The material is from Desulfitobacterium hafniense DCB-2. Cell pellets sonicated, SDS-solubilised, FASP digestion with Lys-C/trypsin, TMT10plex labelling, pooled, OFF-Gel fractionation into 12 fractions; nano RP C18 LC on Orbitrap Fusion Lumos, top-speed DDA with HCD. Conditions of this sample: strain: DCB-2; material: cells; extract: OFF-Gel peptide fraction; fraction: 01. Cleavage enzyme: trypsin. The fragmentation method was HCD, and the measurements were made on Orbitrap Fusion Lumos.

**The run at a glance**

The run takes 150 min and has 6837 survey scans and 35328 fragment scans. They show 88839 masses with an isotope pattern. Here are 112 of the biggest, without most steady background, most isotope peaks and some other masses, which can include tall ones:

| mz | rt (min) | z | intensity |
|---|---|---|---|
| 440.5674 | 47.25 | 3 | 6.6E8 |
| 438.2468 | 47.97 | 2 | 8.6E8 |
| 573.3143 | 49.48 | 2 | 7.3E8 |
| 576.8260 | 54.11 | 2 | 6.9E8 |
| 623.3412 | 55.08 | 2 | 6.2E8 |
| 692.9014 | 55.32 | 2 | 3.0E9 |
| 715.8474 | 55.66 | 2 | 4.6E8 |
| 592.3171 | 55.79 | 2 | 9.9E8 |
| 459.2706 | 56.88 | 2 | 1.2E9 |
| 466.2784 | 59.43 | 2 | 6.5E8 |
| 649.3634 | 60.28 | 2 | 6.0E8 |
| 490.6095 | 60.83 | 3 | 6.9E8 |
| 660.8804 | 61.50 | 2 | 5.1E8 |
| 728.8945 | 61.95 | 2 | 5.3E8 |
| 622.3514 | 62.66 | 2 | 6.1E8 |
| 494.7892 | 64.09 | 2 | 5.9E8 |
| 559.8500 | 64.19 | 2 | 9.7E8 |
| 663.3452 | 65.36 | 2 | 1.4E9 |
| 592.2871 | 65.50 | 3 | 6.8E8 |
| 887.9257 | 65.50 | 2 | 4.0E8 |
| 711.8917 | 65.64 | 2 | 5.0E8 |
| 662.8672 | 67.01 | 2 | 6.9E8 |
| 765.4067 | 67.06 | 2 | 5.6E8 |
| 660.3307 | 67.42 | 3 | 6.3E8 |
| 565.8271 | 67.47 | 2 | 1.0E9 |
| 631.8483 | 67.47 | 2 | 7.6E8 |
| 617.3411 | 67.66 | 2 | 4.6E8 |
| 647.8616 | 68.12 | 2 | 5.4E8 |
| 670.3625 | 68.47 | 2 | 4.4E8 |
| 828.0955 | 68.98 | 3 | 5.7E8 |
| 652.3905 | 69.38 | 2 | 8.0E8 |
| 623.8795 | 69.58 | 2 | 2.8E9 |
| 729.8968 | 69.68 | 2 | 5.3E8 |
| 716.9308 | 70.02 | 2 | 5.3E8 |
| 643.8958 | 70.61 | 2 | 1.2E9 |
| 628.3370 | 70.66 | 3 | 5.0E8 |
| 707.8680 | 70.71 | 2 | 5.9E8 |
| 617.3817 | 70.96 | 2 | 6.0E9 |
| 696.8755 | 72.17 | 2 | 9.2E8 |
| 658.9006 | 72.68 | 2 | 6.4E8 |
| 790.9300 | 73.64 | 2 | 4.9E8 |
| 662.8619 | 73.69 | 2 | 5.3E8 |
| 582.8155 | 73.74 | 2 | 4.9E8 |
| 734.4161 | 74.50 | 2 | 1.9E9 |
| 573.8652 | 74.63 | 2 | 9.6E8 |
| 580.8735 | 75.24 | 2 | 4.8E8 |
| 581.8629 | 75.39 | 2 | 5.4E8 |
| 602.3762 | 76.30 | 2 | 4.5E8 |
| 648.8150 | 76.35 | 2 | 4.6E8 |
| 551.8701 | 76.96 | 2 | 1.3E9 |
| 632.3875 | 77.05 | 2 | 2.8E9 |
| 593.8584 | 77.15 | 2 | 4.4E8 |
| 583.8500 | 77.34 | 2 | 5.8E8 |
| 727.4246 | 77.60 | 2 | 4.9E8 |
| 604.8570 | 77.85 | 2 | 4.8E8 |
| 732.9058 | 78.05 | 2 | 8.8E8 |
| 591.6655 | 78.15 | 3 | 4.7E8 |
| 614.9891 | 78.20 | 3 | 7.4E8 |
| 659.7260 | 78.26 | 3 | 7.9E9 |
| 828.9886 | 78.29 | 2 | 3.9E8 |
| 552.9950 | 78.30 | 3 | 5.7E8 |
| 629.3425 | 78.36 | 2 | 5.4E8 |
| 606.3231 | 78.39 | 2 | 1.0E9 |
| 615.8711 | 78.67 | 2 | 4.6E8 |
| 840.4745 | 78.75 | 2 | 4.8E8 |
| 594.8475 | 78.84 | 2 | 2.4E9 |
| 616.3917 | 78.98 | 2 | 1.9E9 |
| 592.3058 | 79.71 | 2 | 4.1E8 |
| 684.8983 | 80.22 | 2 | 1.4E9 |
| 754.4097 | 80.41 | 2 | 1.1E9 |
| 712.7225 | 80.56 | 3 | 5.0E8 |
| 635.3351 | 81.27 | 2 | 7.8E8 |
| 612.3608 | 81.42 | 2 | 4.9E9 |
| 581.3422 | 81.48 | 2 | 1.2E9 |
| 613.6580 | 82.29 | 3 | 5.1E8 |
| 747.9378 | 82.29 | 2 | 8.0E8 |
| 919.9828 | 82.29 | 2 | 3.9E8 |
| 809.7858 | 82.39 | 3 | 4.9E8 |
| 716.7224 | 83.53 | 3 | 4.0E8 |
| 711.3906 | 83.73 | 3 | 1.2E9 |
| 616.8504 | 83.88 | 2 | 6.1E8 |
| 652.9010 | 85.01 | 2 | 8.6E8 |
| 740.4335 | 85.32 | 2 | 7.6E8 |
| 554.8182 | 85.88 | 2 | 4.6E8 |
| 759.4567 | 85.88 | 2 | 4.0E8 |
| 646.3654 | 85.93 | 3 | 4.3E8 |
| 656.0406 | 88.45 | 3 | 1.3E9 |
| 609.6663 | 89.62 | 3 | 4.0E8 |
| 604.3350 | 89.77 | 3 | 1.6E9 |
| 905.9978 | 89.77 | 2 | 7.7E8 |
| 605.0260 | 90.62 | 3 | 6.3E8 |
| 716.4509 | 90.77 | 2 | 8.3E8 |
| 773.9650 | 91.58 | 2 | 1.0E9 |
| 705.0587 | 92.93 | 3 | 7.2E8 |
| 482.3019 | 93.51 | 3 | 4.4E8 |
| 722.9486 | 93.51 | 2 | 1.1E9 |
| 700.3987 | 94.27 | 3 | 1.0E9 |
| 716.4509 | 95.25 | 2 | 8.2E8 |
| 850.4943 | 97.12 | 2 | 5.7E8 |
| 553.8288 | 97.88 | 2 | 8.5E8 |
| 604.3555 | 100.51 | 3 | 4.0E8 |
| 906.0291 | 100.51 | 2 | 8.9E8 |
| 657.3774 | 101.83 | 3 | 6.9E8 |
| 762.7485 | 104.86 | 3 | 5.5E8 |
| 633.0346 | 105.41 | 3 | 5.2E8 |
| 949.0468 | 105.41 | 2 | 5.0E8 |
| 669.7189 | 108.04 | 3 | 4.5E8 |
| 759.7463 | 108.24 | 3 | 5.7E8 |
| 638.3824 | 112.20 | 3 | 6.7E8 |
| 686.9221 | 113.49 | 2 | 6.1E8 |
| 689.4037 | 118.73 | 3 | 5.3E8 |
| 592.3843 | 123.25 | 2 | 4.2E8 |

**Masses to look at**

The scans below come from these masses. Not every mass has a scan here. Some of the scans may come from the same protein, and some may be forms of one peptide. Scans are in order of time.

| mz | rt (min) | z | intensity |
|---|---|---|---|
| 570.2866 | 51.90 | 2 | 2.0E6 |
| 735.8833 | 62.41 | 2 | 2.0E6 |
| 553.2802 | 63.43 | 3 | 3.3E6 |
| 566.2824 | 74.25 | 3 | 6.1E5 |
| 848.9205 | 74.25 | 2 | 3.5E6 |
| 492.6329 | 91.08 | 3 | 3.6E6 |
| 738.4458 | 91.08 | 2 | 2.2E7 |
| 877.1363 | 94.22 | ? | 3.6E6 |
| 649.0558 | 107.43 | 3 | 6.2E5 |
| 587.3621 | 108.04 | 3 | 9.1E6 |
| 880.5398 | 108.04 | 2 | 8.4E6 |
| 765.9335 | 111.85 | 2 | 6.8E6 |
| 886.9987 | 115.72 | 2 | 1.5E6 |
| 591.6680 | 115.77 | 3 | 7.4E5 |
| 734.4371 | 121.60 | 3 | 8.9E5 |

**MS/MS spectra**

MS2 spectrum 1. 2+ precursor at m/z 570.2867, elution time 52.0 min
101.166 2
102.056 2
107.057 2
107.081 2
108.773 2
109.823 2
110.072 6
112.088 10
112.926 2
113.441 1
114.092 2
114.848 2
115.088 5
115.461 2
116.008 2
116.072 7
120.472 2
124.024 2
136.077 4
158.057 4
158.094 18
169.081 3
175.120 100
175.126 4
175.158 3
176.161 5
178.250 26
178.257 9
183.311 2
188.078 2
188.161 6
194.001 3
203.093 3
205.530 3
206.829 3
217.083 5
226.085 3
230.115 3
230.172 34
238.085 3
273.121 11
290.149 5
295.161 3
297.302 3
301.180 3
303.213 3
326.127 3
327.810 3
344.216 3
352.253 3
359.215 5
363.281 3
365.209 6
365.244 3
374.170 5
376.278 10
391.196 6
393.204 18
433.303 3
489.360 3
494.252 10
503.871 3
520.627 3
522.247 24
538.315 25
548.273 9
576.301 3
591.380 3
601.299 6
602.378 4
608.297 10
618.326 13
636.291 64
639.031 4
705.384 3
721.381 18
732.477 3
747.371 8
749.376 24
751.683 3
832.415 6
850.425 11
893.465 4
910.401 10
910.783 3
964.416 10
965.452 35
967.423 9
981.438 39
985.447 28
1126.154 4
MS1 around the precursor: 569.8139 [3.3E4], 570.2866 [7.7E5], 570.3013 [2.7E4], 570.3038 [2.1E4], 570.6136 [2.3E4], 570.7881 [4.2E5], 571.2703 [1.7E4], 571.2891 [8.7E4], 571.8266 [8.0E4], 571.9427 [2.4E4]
Fragment annotation: 102.056 immonium E, 112.088 immonium R-NH3, 158.094 y1-NH3, 175.120 y1, 217.083 TD internal, 230.172 tag ion, 273.121 y2-NH3, 290.149 y2, 365.209 a1, 374.170 y3-NH3, 391.196 y3, 393.204 b1, 494.252 a2, 522.247 b2, 601.299 y5-NH3, 608.297 a3, 618.326 y5, 636.291 b3, 721.381 a4, 747.371 y6, 749.376 b4, 832.415 b5-H2O, 850.425 b5, 965.452 b6
Putative IDs:
- (+229.16)-M(+31.99)ENLTDR: fairly high, 90%
From: DUF1573 domain-containing protein (Dhaf_0391, B8G1T5)

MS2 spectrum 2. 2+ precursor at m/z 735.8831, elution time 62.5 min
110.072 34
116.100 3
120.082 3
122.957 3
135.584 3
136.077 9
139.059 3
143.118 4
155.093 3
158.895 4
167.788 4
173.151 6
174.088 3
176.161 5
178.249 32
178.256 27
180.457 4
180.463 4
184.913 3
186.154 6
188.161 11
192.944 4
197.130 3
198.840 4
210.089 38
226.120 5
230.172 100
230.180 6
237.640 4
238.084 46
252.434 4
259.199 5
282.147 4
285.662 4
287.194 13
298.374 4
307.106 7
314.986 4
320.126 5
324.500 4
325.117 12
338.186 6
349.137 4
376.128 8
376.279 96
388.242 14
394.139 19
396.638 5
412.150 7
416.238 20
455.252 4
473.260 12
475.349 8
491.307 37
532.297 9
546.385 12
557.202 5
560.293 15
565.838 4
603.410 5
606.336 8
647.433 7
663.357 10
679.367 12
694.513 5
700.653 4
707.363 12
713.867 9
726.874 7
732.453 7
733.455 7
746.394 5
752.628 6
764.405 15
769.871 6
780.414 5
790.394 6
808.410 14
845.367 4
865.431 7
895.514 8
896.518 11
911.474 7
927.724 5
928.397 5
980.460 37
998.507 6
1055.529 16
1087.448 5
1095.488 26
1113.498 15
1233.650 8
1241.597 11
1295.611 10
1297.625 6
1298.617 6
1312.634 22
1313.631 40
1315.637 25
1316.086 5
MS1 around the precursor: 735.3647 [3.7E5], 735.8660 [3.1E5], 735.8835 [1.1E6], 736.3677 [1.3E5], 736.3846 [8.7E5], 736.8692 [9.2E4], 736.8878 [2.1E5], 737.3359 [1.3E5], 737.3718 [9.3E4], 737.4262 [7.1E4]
Fragment annotation: 120.082 immonium F, 230.172 tag ion, 259.199 a1, 287.194 b1, 376.279 y1, 388.242 a2, 416.238 b2, 455.252 b3-H2O, 473.260 b3, 491.307 y2, 532.297 a4, 560.293 b4, 606.336 y3, 663.357 y4, 679.367 a5, 707.363 b5, 726.874 precursor-H2O^2, 746.394 y5-H2O, 764.405 y5, 780.414 a6, 790.394 b6-H2O, 808.410 b6, 865.431 b7, 911.474 y6, 980.460 b8, 998.507 y7, 1055.529 y8, 1095.488 b9
Putative IDs:
- (+229.16)-GEGSFTGDDK(+229.16): high, 99%
From: DUF2179 domain-containing protein (Dhaf_2267, B8FST7)

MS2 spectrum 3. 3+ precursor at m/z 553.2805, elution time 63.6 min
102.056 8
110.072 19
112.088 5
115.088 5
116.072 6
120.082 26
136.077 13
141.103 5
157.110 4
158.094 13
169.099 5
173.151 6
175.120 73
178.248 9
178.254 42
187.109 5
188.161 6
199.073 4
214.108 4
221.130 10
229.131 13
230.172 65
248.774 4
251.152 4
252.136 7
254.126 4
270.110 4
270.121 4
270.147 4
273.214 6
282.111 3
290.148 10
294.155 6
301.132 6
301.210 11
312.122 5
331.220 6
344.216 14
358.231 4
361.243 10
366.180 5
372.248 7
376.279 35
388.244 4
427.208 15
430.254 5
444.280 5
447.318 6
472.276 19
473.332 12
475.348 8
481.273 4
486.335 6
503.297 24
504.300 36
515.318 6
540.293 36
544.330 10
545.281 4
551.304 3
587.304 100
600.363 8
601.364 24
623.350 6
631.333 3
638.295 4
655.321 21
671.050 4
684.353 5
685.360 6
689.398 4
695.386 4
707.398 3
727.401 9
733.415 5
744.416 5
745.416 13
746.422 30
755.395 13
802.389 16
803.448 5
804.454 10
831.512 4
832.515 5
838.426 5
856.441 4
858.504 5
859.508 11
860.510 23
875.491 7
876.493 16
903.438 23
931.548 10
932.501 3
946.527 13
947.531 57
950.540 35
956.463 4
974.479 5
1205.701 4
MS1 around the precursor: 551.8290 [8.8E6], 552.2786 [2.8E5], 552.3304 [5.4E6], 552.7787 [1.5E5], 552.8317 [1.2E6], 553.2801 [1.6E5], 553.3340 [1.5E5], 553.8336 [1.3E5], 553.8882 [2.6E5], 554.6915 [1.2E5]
Fragment annotation: 110.072 immonium H, 112.088 immonium R-NH3, 120.082 immonium F, 157.110 y1-H2O, 158.094 y1-NH3, 175.120 y1, 214.108 y3^2, 230.172 tag ion, 252.136 PAT-H2O internal, 270.147 PAT internal, 290.148 y2, 344.216 b1, 366.180 DIH internal, 427.208 y3, 444.280 a2, 472.276 b2, 540.293 y4, 587.304 b3, 638.295 y5-NH3, 655.321 y5, 684.353 b4, 727.401 a5, 755.395 b5, 802.389 y6, 838.426 b6-H2O, 856.441 b6, 903.438 y7, 956.463 y8-H2O, 974.479 y8
Putative IDs:
- (+229.16)-NQDPATFDIHDR: high, 99%
From: Metal dependent phosphohydrolase (Dhaf_3619, B8FQU9)

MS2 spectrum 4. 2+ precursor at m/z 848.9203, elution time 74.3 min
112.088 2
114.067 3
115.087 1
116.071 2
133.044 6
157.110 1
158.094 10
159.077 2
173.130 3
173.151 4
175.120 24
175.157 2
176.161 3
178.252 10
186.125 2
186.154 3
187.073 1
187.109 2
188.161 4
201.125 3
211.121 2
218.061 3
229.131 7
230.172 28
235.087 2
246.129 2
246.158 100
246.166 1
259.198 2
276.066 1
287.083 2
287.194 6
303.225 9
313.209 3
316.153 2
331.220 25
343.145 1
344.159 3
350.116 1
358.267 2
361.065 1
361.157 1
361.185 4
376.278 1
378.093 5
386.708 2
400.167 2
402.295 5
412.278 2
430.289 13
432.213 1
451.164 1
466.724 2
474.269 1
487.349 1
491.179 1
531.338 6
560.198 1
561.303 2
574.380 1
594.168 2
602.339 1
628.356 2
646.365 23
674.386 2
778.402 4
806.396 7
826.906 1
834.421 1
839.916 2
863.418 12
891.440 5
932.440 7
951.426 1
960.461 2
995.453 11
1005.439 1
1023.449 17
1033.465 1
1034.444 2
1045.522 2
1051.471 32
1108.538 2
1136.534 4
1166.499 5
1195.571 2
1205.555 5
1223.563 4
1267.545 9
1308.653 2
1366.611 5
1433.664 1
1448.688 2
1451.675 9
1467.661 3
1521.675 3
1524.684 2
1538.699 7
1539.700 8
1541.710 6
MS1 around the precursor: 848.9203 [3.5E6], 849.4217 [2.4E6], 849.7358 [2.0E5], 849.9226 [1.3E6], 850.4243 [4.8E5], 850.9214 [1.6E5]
Fragment annotation: 112.088 immonium R-NH3, 133.044 immonium C(cam), 157.110 y1-H2O, 158.094 y1-NH3, 159.077 DA-CO internal, 173.130 VT-CO internal, 175.120 y1, 187.073 DA internal, 201.125 VT internal, 218.061 C(+57.02)G internal, 229.131 y2-NH3, 230.172 tag ion, 246.158 y2, 276.066 DC(+57.02) internal, 303.225 a1, 316.153 VTD internal, 331.220 b1, 343.145 C(+57.02)LS-H2O internal, 344.159 y3-NH3, 361.157 C(+57.02)LS internal, 361.185 y3, 378.093 C(+57.02)GC(+57.02) internal, 402.295 a2, 412.278 b2-H2O, 430.289 b2, 474.269 y4, 491.179 C(+57.02)GC(+57.02)L internal, 531.338 b3, 561.303 y5, 628.356 b4-H2O, 646.365 b4, 674.386 y6, 778.402 a5, 806.396 b5, 834.421 y7, 839.916 precursor-H2O^2, 863.418 b6, 891.440 y8, 995.453 a7, 1005.439 b7-H2O, 1023.449 b7, 1033.465 y9-H2O, 1034.444 y9-NH3, 1051.471 y9, 1108.538 a8, 1136.534 b8, 1166.499 y10, 1195.571 a9, 1205.555 b9-H2O, 1223.563 b9, 1267.545 y11, 1366.611 y12, 1433.664 b11-H2O, 1451.675 b11
Putative IDs:
- (+229.16)-TVTDC(+57.02)GC(+57.02)LSIDAR: high, 99%
From: DUF1573 domain-containing protein (Dhaf_0391, B8G1T5)

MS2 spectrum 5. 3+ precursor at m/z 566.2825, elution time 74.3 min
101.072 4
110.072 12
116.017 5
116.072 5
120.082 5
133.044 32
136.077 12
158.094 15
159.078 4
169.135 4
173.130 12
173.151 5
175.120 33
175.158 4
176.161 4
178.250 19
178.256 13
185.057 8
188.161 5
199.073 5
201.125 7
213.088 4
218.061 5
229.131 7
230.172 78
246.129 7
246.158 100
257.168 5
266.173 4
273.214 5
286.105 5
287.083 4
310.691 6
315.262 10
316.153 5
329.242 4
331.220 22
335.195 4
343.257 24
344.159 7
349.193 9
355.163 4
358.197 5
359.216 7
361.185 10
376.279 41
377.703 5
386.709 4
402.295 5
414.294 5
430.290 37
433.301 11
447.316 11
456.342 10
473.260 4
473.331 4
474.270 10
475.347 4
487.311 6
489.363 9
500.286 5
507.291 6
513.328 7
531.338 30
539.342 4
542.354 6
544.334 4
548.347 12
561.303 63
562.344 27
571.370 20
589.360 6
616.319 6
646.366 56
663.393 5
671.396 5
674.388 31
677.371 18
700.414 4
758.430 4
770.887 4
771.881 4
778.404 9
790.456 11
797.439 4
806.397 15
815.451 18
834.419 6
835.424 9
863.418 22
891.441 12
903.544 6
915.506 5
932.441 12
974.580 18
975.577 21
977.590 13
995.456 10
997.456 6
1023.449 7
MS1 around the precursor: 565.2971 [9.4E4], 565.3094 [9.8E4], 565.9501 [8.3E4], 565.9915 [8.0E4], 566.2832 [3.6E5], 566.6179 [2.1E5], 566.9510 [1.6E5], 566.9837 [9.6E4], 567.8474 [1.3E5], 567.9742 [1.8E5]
Same neutral mass as scan 4, at another charge and at about the same time. The peaks in common include scan 4's y1, y2, y3, y4, y5, y6, y7 and y8.
Fragment annotation: 133.044 immonium C(cam), 158.094 y1-NH3, 175.120 y1, 229.131 y2-NH3, 230.172 tag ion, 246.158 y2, 316.153 VTD internal, 331.220 b1, 344.159 y3-NH3, 361.185 y3, 402.295 a2, 430.290 b2, 474.270 y4, 513.328 b3-H2O, 531.338 b3, 561.303 y5, 646.366 b4, 674.388 y6, 778.404 a5, 806.397 b5, 834.419 y7, 835.424 a6, 863.418 b6, 891.441 y8, 995.456 a7, 1023.449 b7
Putative IDs:
- (+229.16)-TVTDC(+57.02)GC(+57.02)LSIDAR: high, 99%
From: DUF1573 domain-containing protein (Dhaf_0391, B8G1T5)

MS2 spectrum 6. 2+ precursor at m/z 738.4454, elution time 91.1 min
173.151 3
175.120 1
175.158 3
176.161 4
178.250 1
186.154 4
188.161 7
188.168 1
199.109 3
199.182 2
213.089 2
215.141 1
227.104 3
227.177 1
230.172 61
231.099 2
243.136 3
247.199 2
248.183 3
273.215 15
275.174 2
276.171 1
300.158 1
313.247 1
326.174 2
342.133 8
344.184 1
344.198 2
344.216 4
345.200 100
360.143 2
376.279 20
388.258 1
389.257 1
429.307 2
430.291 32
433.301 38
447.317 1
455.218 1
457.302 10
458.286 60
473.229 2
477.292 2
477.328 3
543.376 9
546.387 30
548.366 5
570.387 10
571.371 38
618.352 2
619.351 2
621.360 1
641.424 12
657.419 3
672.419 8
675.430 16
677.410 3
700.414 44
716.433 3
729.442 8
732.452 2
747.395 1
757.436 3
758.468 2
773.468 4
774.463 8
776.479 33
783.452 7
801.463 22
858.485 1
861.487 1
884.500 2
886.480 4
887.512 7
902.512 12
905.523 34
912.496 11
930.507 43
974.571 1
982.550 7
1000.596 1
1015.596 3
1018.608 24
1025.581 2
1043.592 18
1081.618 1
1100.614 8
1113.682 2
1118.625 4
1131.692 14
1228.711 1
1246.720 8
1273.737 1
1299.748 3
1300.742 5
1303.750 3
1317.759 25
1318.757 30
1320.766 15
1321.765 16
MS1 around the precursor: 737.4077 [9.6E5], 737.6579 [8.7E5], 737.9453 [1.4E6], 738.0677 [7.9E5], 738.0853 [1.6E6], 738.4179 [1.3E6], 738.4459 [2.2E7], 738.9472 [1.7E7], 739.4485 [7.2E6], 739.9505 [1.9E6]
Fragment annotation: 199.182 II-CO internal, 213.089 ET-H2O internal, 215.141 IE-CO internal, 227.177 II internal, 230.172 tag ion, 231.099 ET internal, 243.136 IE internal, 300.158 ELG internal, 326.174 IET-H2O internal, 342.133 ETE-H2O internal, 344.184 IET internal, 345.200 b1, 360.143 ETE internal, 376.279 y1, 430.291 a2, 433.301 y2, 458.286 b2, 473.229 IETE internal, 543.376 a3, 546.387 y3, 571.371 b3, 657.419 y4-H2O, 672.419 a4, 675.430 y4, 700.414 b4, 729.442 precursor-H2O^2, 758.468 y5-H2O, 773.468 a5, 776.479 y5, 783.452 b5-H2O, 801.463 b5, 887.512 y6-H2O, 902.512 a6, 905.523 y6, 912.496 b6-H2O, 930.507 b6, 1000.596 y7-H2O, 1015.596 a7, 1018.608 y7, 1025.581 b7-H2O, 1043.592 b7, 1100.614 b8, 1113.682 y8-H2O, 1131.692 y8
Putative IDs:
- (+229.16)-DIIETELGK(+229.16): high, 99%
From: DUF1573 domain-containing protein (Dhaf_0391, B8G1T5)

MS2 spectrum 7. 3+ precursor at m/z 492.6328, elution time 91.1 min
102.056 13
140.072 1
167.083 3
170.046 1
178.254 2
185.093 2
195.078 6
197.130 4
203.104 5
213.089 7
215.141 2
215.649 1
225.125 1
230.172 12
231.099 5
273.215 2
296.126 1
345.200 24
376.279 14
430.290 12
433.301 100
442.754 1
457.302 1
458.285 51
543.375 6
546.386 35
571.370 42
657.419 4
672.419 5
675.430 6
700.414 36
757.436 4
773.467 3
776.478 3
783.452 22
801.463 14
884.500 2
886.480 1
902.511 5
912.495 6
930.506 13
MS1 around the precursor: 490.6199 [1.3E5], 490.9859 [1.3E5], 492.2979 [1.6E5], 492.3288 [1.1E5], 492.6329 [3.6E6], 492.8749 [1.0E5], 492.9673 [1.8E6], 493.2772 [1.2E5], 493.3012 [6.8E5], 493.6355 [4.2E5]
Same neutral mass as scan 6, at another charge and at about the same time. Recurring here: that scan's b4, b5, b6, y1, y2, y3, y4 and y5.
Fragment annotation: 102.056 immonium E, 203.104 ET-CO internal, 213.089 ET-H2O internal, 230.172 tag ion, 231.099 ET internal, 345.200 b1, 376.279 y1, 430.290 a2, 433.301 y2, 458.285 b2, 543.375 a3, 546.386 y3, 571.370 b3, 657.419 y4-H2O, 672.419 a4, 675.430 y4, 700.414 b4, 773.467 a5, 776.478 y5, 783.452 b5-H2O, 801.463 b5, 902.511 a6, 912.495 b6-H2O, 930.506 b6
Putative IDs:
- (+229.16)-DIIETELGK(+229.16): high, 99%
From: DUF1573 domain-containing protein (Dhaf_0391, B8G1T5)

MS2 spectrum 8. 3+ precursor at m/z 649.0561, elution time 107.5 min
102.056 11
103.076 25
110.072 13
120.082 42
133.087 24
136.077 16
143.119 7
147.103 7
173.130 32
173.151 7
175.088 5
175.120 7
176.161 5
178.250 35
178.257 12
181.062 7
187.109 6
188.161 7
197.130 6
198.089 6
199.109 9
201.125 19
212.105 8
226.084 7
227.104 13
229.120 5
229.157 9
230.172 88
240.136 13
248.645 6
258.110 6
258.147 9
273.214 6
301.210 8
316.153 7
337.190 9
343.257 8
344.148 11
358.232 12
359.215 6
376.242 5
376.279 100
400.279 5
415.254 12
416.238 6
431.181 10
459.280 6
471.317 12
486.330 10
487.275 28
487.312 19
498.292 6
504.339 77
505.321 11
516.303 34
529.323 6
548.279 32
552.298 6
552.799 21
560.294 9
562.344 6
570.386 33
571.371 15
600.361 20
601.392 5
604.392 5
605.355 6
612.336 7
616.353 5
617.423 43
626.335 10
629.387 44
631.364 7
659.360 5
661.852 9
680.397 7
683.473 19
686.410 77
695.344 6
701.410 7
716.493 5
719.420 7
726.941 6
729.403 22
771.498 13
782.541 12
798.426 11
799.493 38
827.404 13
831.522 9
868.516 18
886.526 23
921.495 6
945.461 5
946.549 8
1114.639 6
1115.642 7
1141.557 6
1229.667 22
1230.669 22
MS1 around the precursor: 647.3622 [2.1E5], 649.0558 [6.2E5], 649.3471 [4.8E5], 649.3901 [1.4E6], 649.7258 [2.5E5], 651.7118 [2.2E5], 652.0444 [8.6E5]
Fragment annotation: 230.172 tag ion, 240.136 GIS-H2O internal, 258.147 GIS internal, 273.214 a1, 301.210 b1, 316.153 SLD internal, 344.148 LDD internal, 376.279 y1, 415.254 b2, 431.181 SLDD internal, 486.330 y2-H2O, 487.312 y2-NH3, 498.292 b3-H2O, 504.339 y2, 516.303 b3, 601.392 a4, 617.423 y3, 629.387 b4, 686.410 b5, 716.493 y4, 771.498 a6, 799.493 b6, 831.522 y5, 868.516 b7-H2O, 886.526 b7, 946.549 y6, 1114.639 b9, 1115.642 b9 M+1, 1229.667 b10, 1230.669 b10 M+1
Putative IDs:
- (+229.16)-ANTLGISLDDVIQK(+229.16): high, 99%
From: DUF1573 domain-containing protein (Dhaf_0391, B8G1T5)

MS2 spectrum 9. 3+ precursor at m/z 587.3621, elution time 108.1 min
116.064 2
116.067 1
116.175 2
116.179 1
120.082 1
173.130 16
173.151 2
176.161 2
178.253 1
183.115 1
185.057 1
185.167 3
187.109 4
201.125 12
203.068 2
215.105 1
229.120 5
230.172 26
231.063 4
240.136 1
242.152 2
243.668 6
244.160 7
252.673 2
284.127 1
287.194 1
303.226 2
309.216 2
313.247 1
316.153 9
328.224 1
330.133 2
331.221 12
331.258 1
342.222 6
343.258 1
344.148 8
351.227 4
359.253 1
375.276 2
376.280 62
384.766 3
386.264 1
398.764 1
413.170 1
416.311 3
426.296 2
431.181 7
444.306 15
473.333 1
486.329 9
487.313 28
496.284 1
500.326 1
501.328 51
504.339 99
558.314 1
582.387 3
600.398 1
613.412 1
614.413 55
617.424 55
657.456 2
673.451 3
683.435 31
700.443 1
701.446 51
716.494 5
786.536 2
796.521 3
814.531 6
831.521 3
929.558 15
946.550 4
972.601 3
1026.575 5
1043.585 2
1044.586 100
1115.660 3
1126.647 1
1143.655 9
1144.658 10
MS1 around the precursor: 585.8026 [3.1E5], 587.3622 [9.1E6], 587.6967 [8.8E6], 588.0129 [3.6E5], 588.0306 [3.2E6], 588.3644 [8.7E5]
Compared with scan 8, the neutral mass is about 185.08 Da lighter. Recurring here: scan 8's y1, y2, y3, y4, y5 and y6. Shifted by that mass: scan 8's b3 to 331.221 (b1 here), b4 to 444.306 (b2 here), b5 to 501.328 (b3 here), b6 to 614.413 (b4 here), b7 to 701.446 (b5 here).
Fragment annotation: 173.130 IS-CO internal, 183.115 IS-H2O internal, 187.109 DV-CO internal, 201.125 IS internal, 203.068 DD-CO internal, 215.105 DV internal, 229.120 LD internal, 230.172 tag ion, 231.063 DD internal, 242.152 IQ internal, 244.160 y2-NH3^2, 252.673 y2^2, 303.226 a1, 309.216 y3^2, 316.153 SLD internal, 330.133 DDV internal, 331.221 b1, 344.148 LDD internal, 359.253 y1-NH3, 376.280 y1, 416.311 a2, 426.296 b2-H2O, 431.181 SLDD internal, 444.306 b2, 473.333 a3, 486.329 y2-H2O, 487.313 y2-NH3, 501.328 b3, 504.339 y2, 600.398 y3-NH3, 614.413 b4, 617.424 y3, 673.451 a5, 683.435 b5-H2O, 701.446 b5, 716.494 y4, 786.536 a6, 796.521 b6-H2O, 814.531 b6, 831.521 y5, 929.558 b7, 946.550 y6, 1026.575 b8-H2O, 1044.586 b8, 1115.660 a9, 1143.655 b9, 1144.658 b9 M+1
Putative IDs:
- (+229.16)-TLGISLDDVIQK(+229.16): high, 99%
From: DUF1573 domain-containing protein (Dhaf_0391, B8G1T5)

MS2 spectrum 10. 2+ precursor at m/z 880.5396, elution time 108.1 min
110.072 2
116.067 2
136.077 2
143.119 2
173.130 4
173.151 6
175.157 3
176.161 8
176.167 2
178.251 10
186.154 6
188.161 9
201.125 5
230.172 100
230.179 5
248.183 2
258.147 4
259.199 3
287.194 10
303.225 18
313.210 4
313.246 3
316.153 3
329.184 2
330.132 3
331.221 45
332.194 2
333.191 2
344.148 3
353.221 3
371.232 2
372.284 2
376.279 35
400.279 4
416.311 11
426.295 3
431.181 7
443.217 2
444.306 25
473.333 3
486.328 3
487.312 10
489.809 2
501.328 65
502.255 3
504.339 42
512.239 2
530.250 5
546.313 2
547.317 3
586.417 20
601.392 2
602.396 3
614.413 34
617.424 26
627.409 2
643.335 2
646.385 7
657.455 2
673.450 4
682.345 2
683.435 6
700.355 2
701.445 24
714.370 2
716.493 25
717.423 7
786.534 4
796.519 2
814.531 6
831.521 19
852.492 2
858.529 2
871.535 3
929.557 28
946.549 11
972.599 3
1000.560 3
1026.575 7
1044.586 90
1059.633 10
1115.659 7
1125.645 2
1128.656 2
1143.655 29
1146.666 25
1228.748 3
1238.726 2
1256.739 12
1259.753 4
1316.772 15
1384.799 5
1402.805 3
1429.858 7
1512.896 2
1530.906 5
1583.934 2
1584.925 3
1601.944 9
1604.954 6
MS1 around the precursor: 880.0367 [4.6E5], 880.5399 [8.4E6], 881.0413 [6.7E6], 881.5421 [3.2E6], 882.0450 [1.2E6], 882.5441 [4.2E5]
Same neutral mass as scan 9, at another charge and at about the same time. The peaks in common include that scan's b8, b9, y1, y2, y3, y4, y5 and y6.
Fragment annotation: 173.130 IS-CO internal, 201.125 IS internal, 230.172 tag ion, 258.147 GIS internal, 303.225 a1, 316.153 SLD internal, 330.132 DDV internal, 331.221 b1, 344.148 LDD internal, 371.232 LGIS internal, 376.279 y1, 416.311 a2, 426.295 b2-H2O, 431.181 SLDD internal, 443.217 LDDV internal, 444.306 b2, 473.333 a3, 486.328 y2-H2O, 487.312 y2-NH3, 501.328 b3, 504.339 y2, 586.417 a4, 614.413 b4, 617.424 y3, 673.450 a5, 683.435 b5-H2O, 701.445 b5, 716.493 y4, 786.534 a6, 796.519 b6-H2O, 814.531 b6, 831.521 y5, 871.535 precursor-H2O^2, 929.557 b7, 946.549 y6, 1026.575 b8-H2O, 1044.586 b8, 1059.633 y7, 1115.659 a9, 1125.645 b9-H2O, 1128.656 y8-H2O, 1143.655 b9, 1146.666 y8, 1228.748 a10, 1238.726 b10-H2O, 1256.739 b10, 1259.753 y9, 1316.772 y10, 1384.799 b11, 1429.858 y11
Putative IDs:
- (+229.16)-TLGISLDDVIQK(+229.16): high, 99%
From: DUF1573 domain-containing protein (Dhaf_0391, B8G1T5)

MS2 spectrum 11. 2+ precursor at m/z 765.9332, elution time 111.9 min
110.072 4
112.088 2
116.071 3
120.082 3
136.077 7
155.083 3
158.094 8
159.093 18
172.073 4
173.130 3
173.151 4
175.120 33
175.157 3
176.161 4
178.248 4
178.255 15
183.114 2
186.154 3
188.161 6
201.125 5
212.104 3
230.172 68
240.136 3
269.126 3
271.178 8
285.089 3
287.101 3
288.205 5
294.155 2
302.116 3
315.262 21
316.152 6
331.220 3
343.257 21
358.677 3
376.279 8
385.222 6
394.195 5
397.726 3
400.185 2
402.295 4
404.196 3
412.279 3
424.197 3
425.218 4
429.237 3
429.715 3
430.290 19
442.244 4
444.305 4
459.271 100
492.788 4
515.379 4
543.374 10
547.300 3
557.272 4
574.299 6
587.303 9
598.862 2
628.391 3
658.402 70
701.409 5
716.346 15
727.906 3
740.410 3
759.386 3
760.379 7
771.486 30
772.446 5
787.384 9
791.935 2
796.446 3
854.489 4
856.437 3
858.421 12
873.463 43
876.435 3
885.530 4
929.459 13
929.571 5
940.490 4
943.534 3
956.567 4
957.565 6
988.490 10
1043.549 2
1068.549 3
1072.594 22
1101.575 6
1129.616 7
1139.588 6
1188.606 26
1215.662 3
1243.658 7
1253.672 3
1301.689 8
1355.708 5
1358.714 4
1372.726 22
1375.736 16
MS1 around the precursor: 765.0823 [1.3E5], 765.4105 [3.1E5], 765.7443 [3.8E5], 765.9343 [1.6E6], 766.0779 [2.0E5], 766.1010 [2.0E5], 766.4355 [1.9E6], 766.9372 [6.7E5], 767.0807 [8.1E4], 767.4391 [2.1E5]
Fragment annotation: 112.088 immonium R-NH3, 158.094 y1-NH3, 159.093 immonium W, 172.073 GN internal, 173.130 SL-CO internal, 175.120 y1, 183.114 SL-H2O internal, 201.125 SL internal, 230.172 tag ion, 271.178 y2-NH3, 287.101 DGN internal, 288.205 y2, 302.116 WD internal, 315.262 a1, 316.152 SLD internal, 343.257 b1, 385.222 y3-NH3, 400.185 DGNL internal, 402.295 a2, 412.279 b2-H2O, 429.237 SLDL internal, 430.290 b2, 442.244 y4-NH3, 459.271 y4, 515.379 a3, 543.374 b3, 557.272 y5-NH3, 574.299 y5, 658.402 b4, 760.379 y6, 771.486 b5, 856.437 y7-NH3, 873.463 y7, 929.571 a6, 957.565 b6, 988.490 y8, 1072.594 b7, 1101.575 y9, 1129.616 b8, 1188.606 y10, 1215.662 a9, 1243.658 b9
Putative IDs:
- (+229.16)-LSLDLWDGNLR: high, 99%
From: GCN5-related N-acetyltransferase (Dhaf_2807, B8FXB2)
Probably mixed in: (+229.16)-GNADEAAAILAQAESVIHER (3+), giving 587.303 b4, 716.346 b5, 740.410 y6, 787.384 b6, 858.421 b7, 929.459 b8, 940.490 y8, 1068.549 y9, 1139.588 y10

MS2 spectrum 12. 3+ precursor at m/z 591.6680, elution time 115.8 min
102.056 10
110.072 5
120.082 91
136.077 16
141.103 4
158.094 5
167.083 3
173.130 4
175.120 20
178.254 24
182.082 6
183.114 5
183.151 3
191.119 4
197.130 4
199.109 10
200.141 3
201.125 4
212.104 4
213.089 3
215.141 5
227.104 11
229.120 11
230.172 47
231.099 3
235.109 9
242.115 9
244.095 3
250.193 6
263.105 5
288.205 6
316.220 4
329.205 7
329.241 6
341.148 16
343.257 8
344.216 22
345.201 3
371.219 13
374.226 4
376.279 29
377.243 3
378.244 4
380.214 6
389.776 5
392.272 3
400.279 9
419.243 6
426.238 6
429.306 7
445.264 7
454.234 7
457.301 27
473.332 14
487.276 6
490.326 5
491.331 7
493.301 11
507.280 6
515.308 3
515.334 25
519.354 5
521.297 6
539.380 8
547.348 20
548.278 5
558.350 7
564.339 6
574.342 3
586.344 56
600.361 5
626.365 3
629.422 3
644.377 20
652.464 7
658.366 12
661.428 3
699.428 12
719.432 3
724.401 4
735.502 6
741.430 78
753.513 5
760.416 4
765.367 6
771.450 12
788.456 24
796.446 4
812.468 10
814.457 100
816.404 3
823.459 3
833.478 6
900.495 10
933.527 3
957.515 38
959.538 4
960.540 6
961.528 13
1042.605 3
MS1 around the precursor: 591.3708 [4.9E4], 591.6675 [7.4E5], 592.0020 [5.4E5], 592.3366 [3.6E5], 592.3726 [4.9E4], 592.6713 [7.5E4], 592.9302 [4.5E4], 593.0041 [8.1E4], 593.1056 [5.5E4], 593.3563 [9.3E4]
Fragment annotation: 102.056 immonium E, 120.082 immonium F, 158.094 y1-NH3, 175.120 y1, 199.109 PE-CO internal, 201.125 LD-CO internal, 227.104 PE internal, 229.120 LD internal, 230.172 tag ion, 235.109 DF-CO internal, 244.095 EN internal, 263.105 DF internal, 288.205 y2, 316.220 a1, 341.148 PEN internal, 344.216 b1, 371.219 y6^2, 429.306 a2, 454.234 PENL internal, 457.301 b2, 515.334 y4, 558.350 a3, 586.344 b3, 626.365 y5-H2O, 644.377 y5, 699.428 b4, 724.401 y6-NH3, 741.430 y6, 796.446 b5-H2O, 812.468 y7, 814.457 b5, 933.527 a6, 959.538 y8, 961.528 b6
Putative IDs:
- (+229.16)-NLELDFAPENLLR: high, 99%
From: Transporter protein (Dhaf_3729, B8FRI5)

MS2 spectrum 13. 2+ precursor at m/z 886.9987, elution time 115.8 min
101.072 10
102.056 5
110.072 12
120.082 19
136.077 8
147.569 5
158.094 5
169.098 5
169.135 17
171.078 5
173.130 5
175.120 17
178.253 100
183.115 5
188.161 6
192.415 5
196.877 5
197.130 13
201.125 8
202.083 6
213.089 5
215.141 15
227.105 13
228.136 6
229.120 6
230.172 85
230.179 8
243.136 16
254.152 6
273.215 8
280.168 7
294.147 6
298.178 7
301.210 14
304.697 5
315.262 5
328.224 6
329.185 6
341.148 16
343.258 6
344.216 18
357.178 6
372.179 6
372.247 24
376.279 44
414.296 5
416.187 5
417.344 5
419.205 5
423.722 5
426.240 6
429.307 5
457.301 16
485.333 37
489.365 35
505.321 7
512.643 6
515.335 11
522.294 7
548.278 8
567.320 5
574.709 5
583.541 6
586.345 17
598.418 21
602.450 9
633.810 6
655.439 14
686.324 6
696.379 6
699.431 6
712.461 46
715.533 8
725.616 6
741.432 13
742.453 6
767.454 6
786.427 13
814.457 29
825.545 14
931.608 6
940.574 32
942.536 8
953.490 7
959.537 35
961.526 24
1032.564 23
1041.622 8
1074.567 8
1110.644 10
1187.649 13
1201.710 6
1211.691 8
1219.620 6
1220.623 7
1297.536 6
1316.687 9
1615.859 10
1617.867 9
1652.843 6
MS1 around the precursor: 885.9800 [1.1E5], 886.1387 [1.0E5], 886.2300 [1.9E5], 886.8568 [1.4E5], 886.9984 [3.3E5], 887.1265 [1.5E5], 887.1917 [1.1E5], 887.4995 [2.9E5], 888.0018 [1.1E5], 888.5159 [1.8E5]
Same neutral mass as scan 12, in a different charge state and at about the same time. Shared peaks include that scan's b3, b4, b5, b6, y1, y4, y6 and y8.
Fragment annotation: 102.056 immonium E, 120.082 immonium F, 158.094 y1-NH3, 175.120 y1, 230.172 tag ion, 341.148 PEN internal, 344.216 b1, 357.178 ENL internal, 429.307 a2, 457.301 b2, 515.335 y4, 567.320 PENLL internal, 586.345 b3, 699.431 b4, 741.432 y6, 814.457 b5, 959.537 y8, 961.526 b6, 1032.564 b7, 1074.567 y9, 1187.649 y10, 1316.687 y11
Putative IDs:
- (+229.16)-NLELDFAPENLLR: high, 99%
From: Transporter protein (Dhaf_3729, B8FRI5)

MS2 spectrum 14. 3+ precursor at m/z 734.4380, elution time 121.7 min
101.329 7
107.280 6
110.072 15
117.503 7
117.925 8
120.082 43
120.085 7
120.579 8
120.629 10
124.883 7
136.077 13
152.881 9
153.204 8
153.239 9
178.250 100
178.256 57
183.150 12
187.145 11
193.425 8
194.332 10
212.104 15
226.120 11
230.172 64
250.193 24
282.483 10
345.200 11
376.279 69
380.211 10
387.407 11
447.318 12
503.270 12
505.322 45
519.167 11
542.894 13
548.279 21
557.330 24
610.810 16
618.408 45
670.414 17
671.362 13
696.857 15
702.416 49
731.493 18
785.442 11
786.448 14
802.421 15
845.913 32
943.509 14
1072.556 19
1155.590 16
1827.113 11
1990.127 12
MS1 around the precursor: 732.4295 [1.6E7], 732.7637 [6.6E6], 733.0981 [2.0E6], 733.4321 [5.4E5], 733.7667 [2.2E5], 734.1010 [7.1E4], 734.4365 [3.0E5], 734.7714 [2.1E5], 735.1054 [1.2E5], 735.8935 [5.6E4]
Fragment annotation: 230.172 tag ion, 376.279 y1, 505.322 y2, 557.330 b4, 618.408 y3, 670.414 b5, 731.493 y4, 785.442 b6, 943.509 b8, 1072.556 b9, 1155.590 b10-H2O
Putative IDs:
- (+229.16)-NGGVLDGTETLAILIEK(+229.16): high, 99%
From: DUF2179 domain-containing protein (Dhaf_2267, B8FST7)

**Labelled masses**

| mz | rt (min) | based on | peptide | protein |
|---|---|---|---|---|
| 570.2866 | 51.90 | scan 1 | (+229.16)-M(+31.99)ENLTDR | DUF1573 domain-containing protein (B8G1T5) |
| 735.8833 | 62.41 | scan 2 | (+229.16)-GEGSFTGDDK(+229.16) | DUF2179 domain-containing protein (B8FST7) |
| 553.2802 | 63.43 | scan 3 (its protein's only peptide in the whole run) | (+229.16)-NQDPATFDIHDR | Metal dependent phosphohydrolase (B8FQU9) (rests on one peptide) |
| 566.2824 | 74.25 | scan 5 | (+229.16)-TVTDC(+57.02)GC(+57.02)LSIDAR | DUF1573 domain-containing protein (B8G1T5) |
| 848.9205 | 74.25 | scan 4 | (+229.16)-TVTDC(+57.02)GC(+57.02)LSIDAR | DUF1573 domain-containing protein (B8G1T5) |
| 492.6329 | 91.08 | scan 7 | (+229.16)-DIIETELGK(+229.16) | DUF1573 domain-containing protein (B8G1T5) |
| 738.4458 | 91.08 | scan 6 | (+229.16)-DIIETELGK(+229.16) | DUF1573 domain-containing protein (B8G1T5) |
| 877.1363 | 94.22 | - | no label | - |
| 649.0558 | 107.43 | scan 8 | (+229.16)-ANTLGISLDDVIQK(+229.16) | DUF1573 domain-containing protein (B8G1T5) |
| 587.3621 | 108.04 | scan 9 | (+229.16)-TLGISLDDVIQK(+229.16) | DUF1573 domain-containing protein (B8G1T5) |
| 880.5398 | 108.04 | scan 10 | (+229.16)-TLGISLDDVIQK(+229.16) | DUF1573 domain-containing protein (B8G1T5) |
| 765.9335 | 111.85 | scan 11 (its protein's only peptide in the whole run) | (+229.16)-LSLDLWDGNLR | GCN5-related N-acetyltransferase (B8FXB2) (rests on one peptide) |
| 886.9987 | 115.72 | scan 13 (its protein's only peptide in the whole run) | (+229.16)-NLELDFAPENLLR | Transporter protein (B8FRI5) (rests on one peptide) |
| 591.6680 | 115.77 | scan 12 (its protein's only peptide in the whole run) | (+229.16)-NLELDFAPENLLR | Transporter protein (B8FRI5) (rests on one peptide) |
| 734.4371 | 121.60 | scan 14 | (+229.16)-NGGVLDGTETLAILIEK(+229.16) | DUF2179 domain-containing protein (B8FST7) |

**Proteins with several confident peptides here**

- Scans 1, 4, 5, 6, 7, 8, 9 and 10: 5 peptides of DUF1573 domain-containing protein (Dhaf_0391, B8G1T5). These scans cover residues 1-7, 43-55, 86-94 and 103-116 of its 130 residues.
- Scans 2 and 14: 2 peptides of DUF2179 domain-containing protein (Dhaf_2267, B8FST7). These scans cover residues 143-159 and 243-252 of its 299 residues.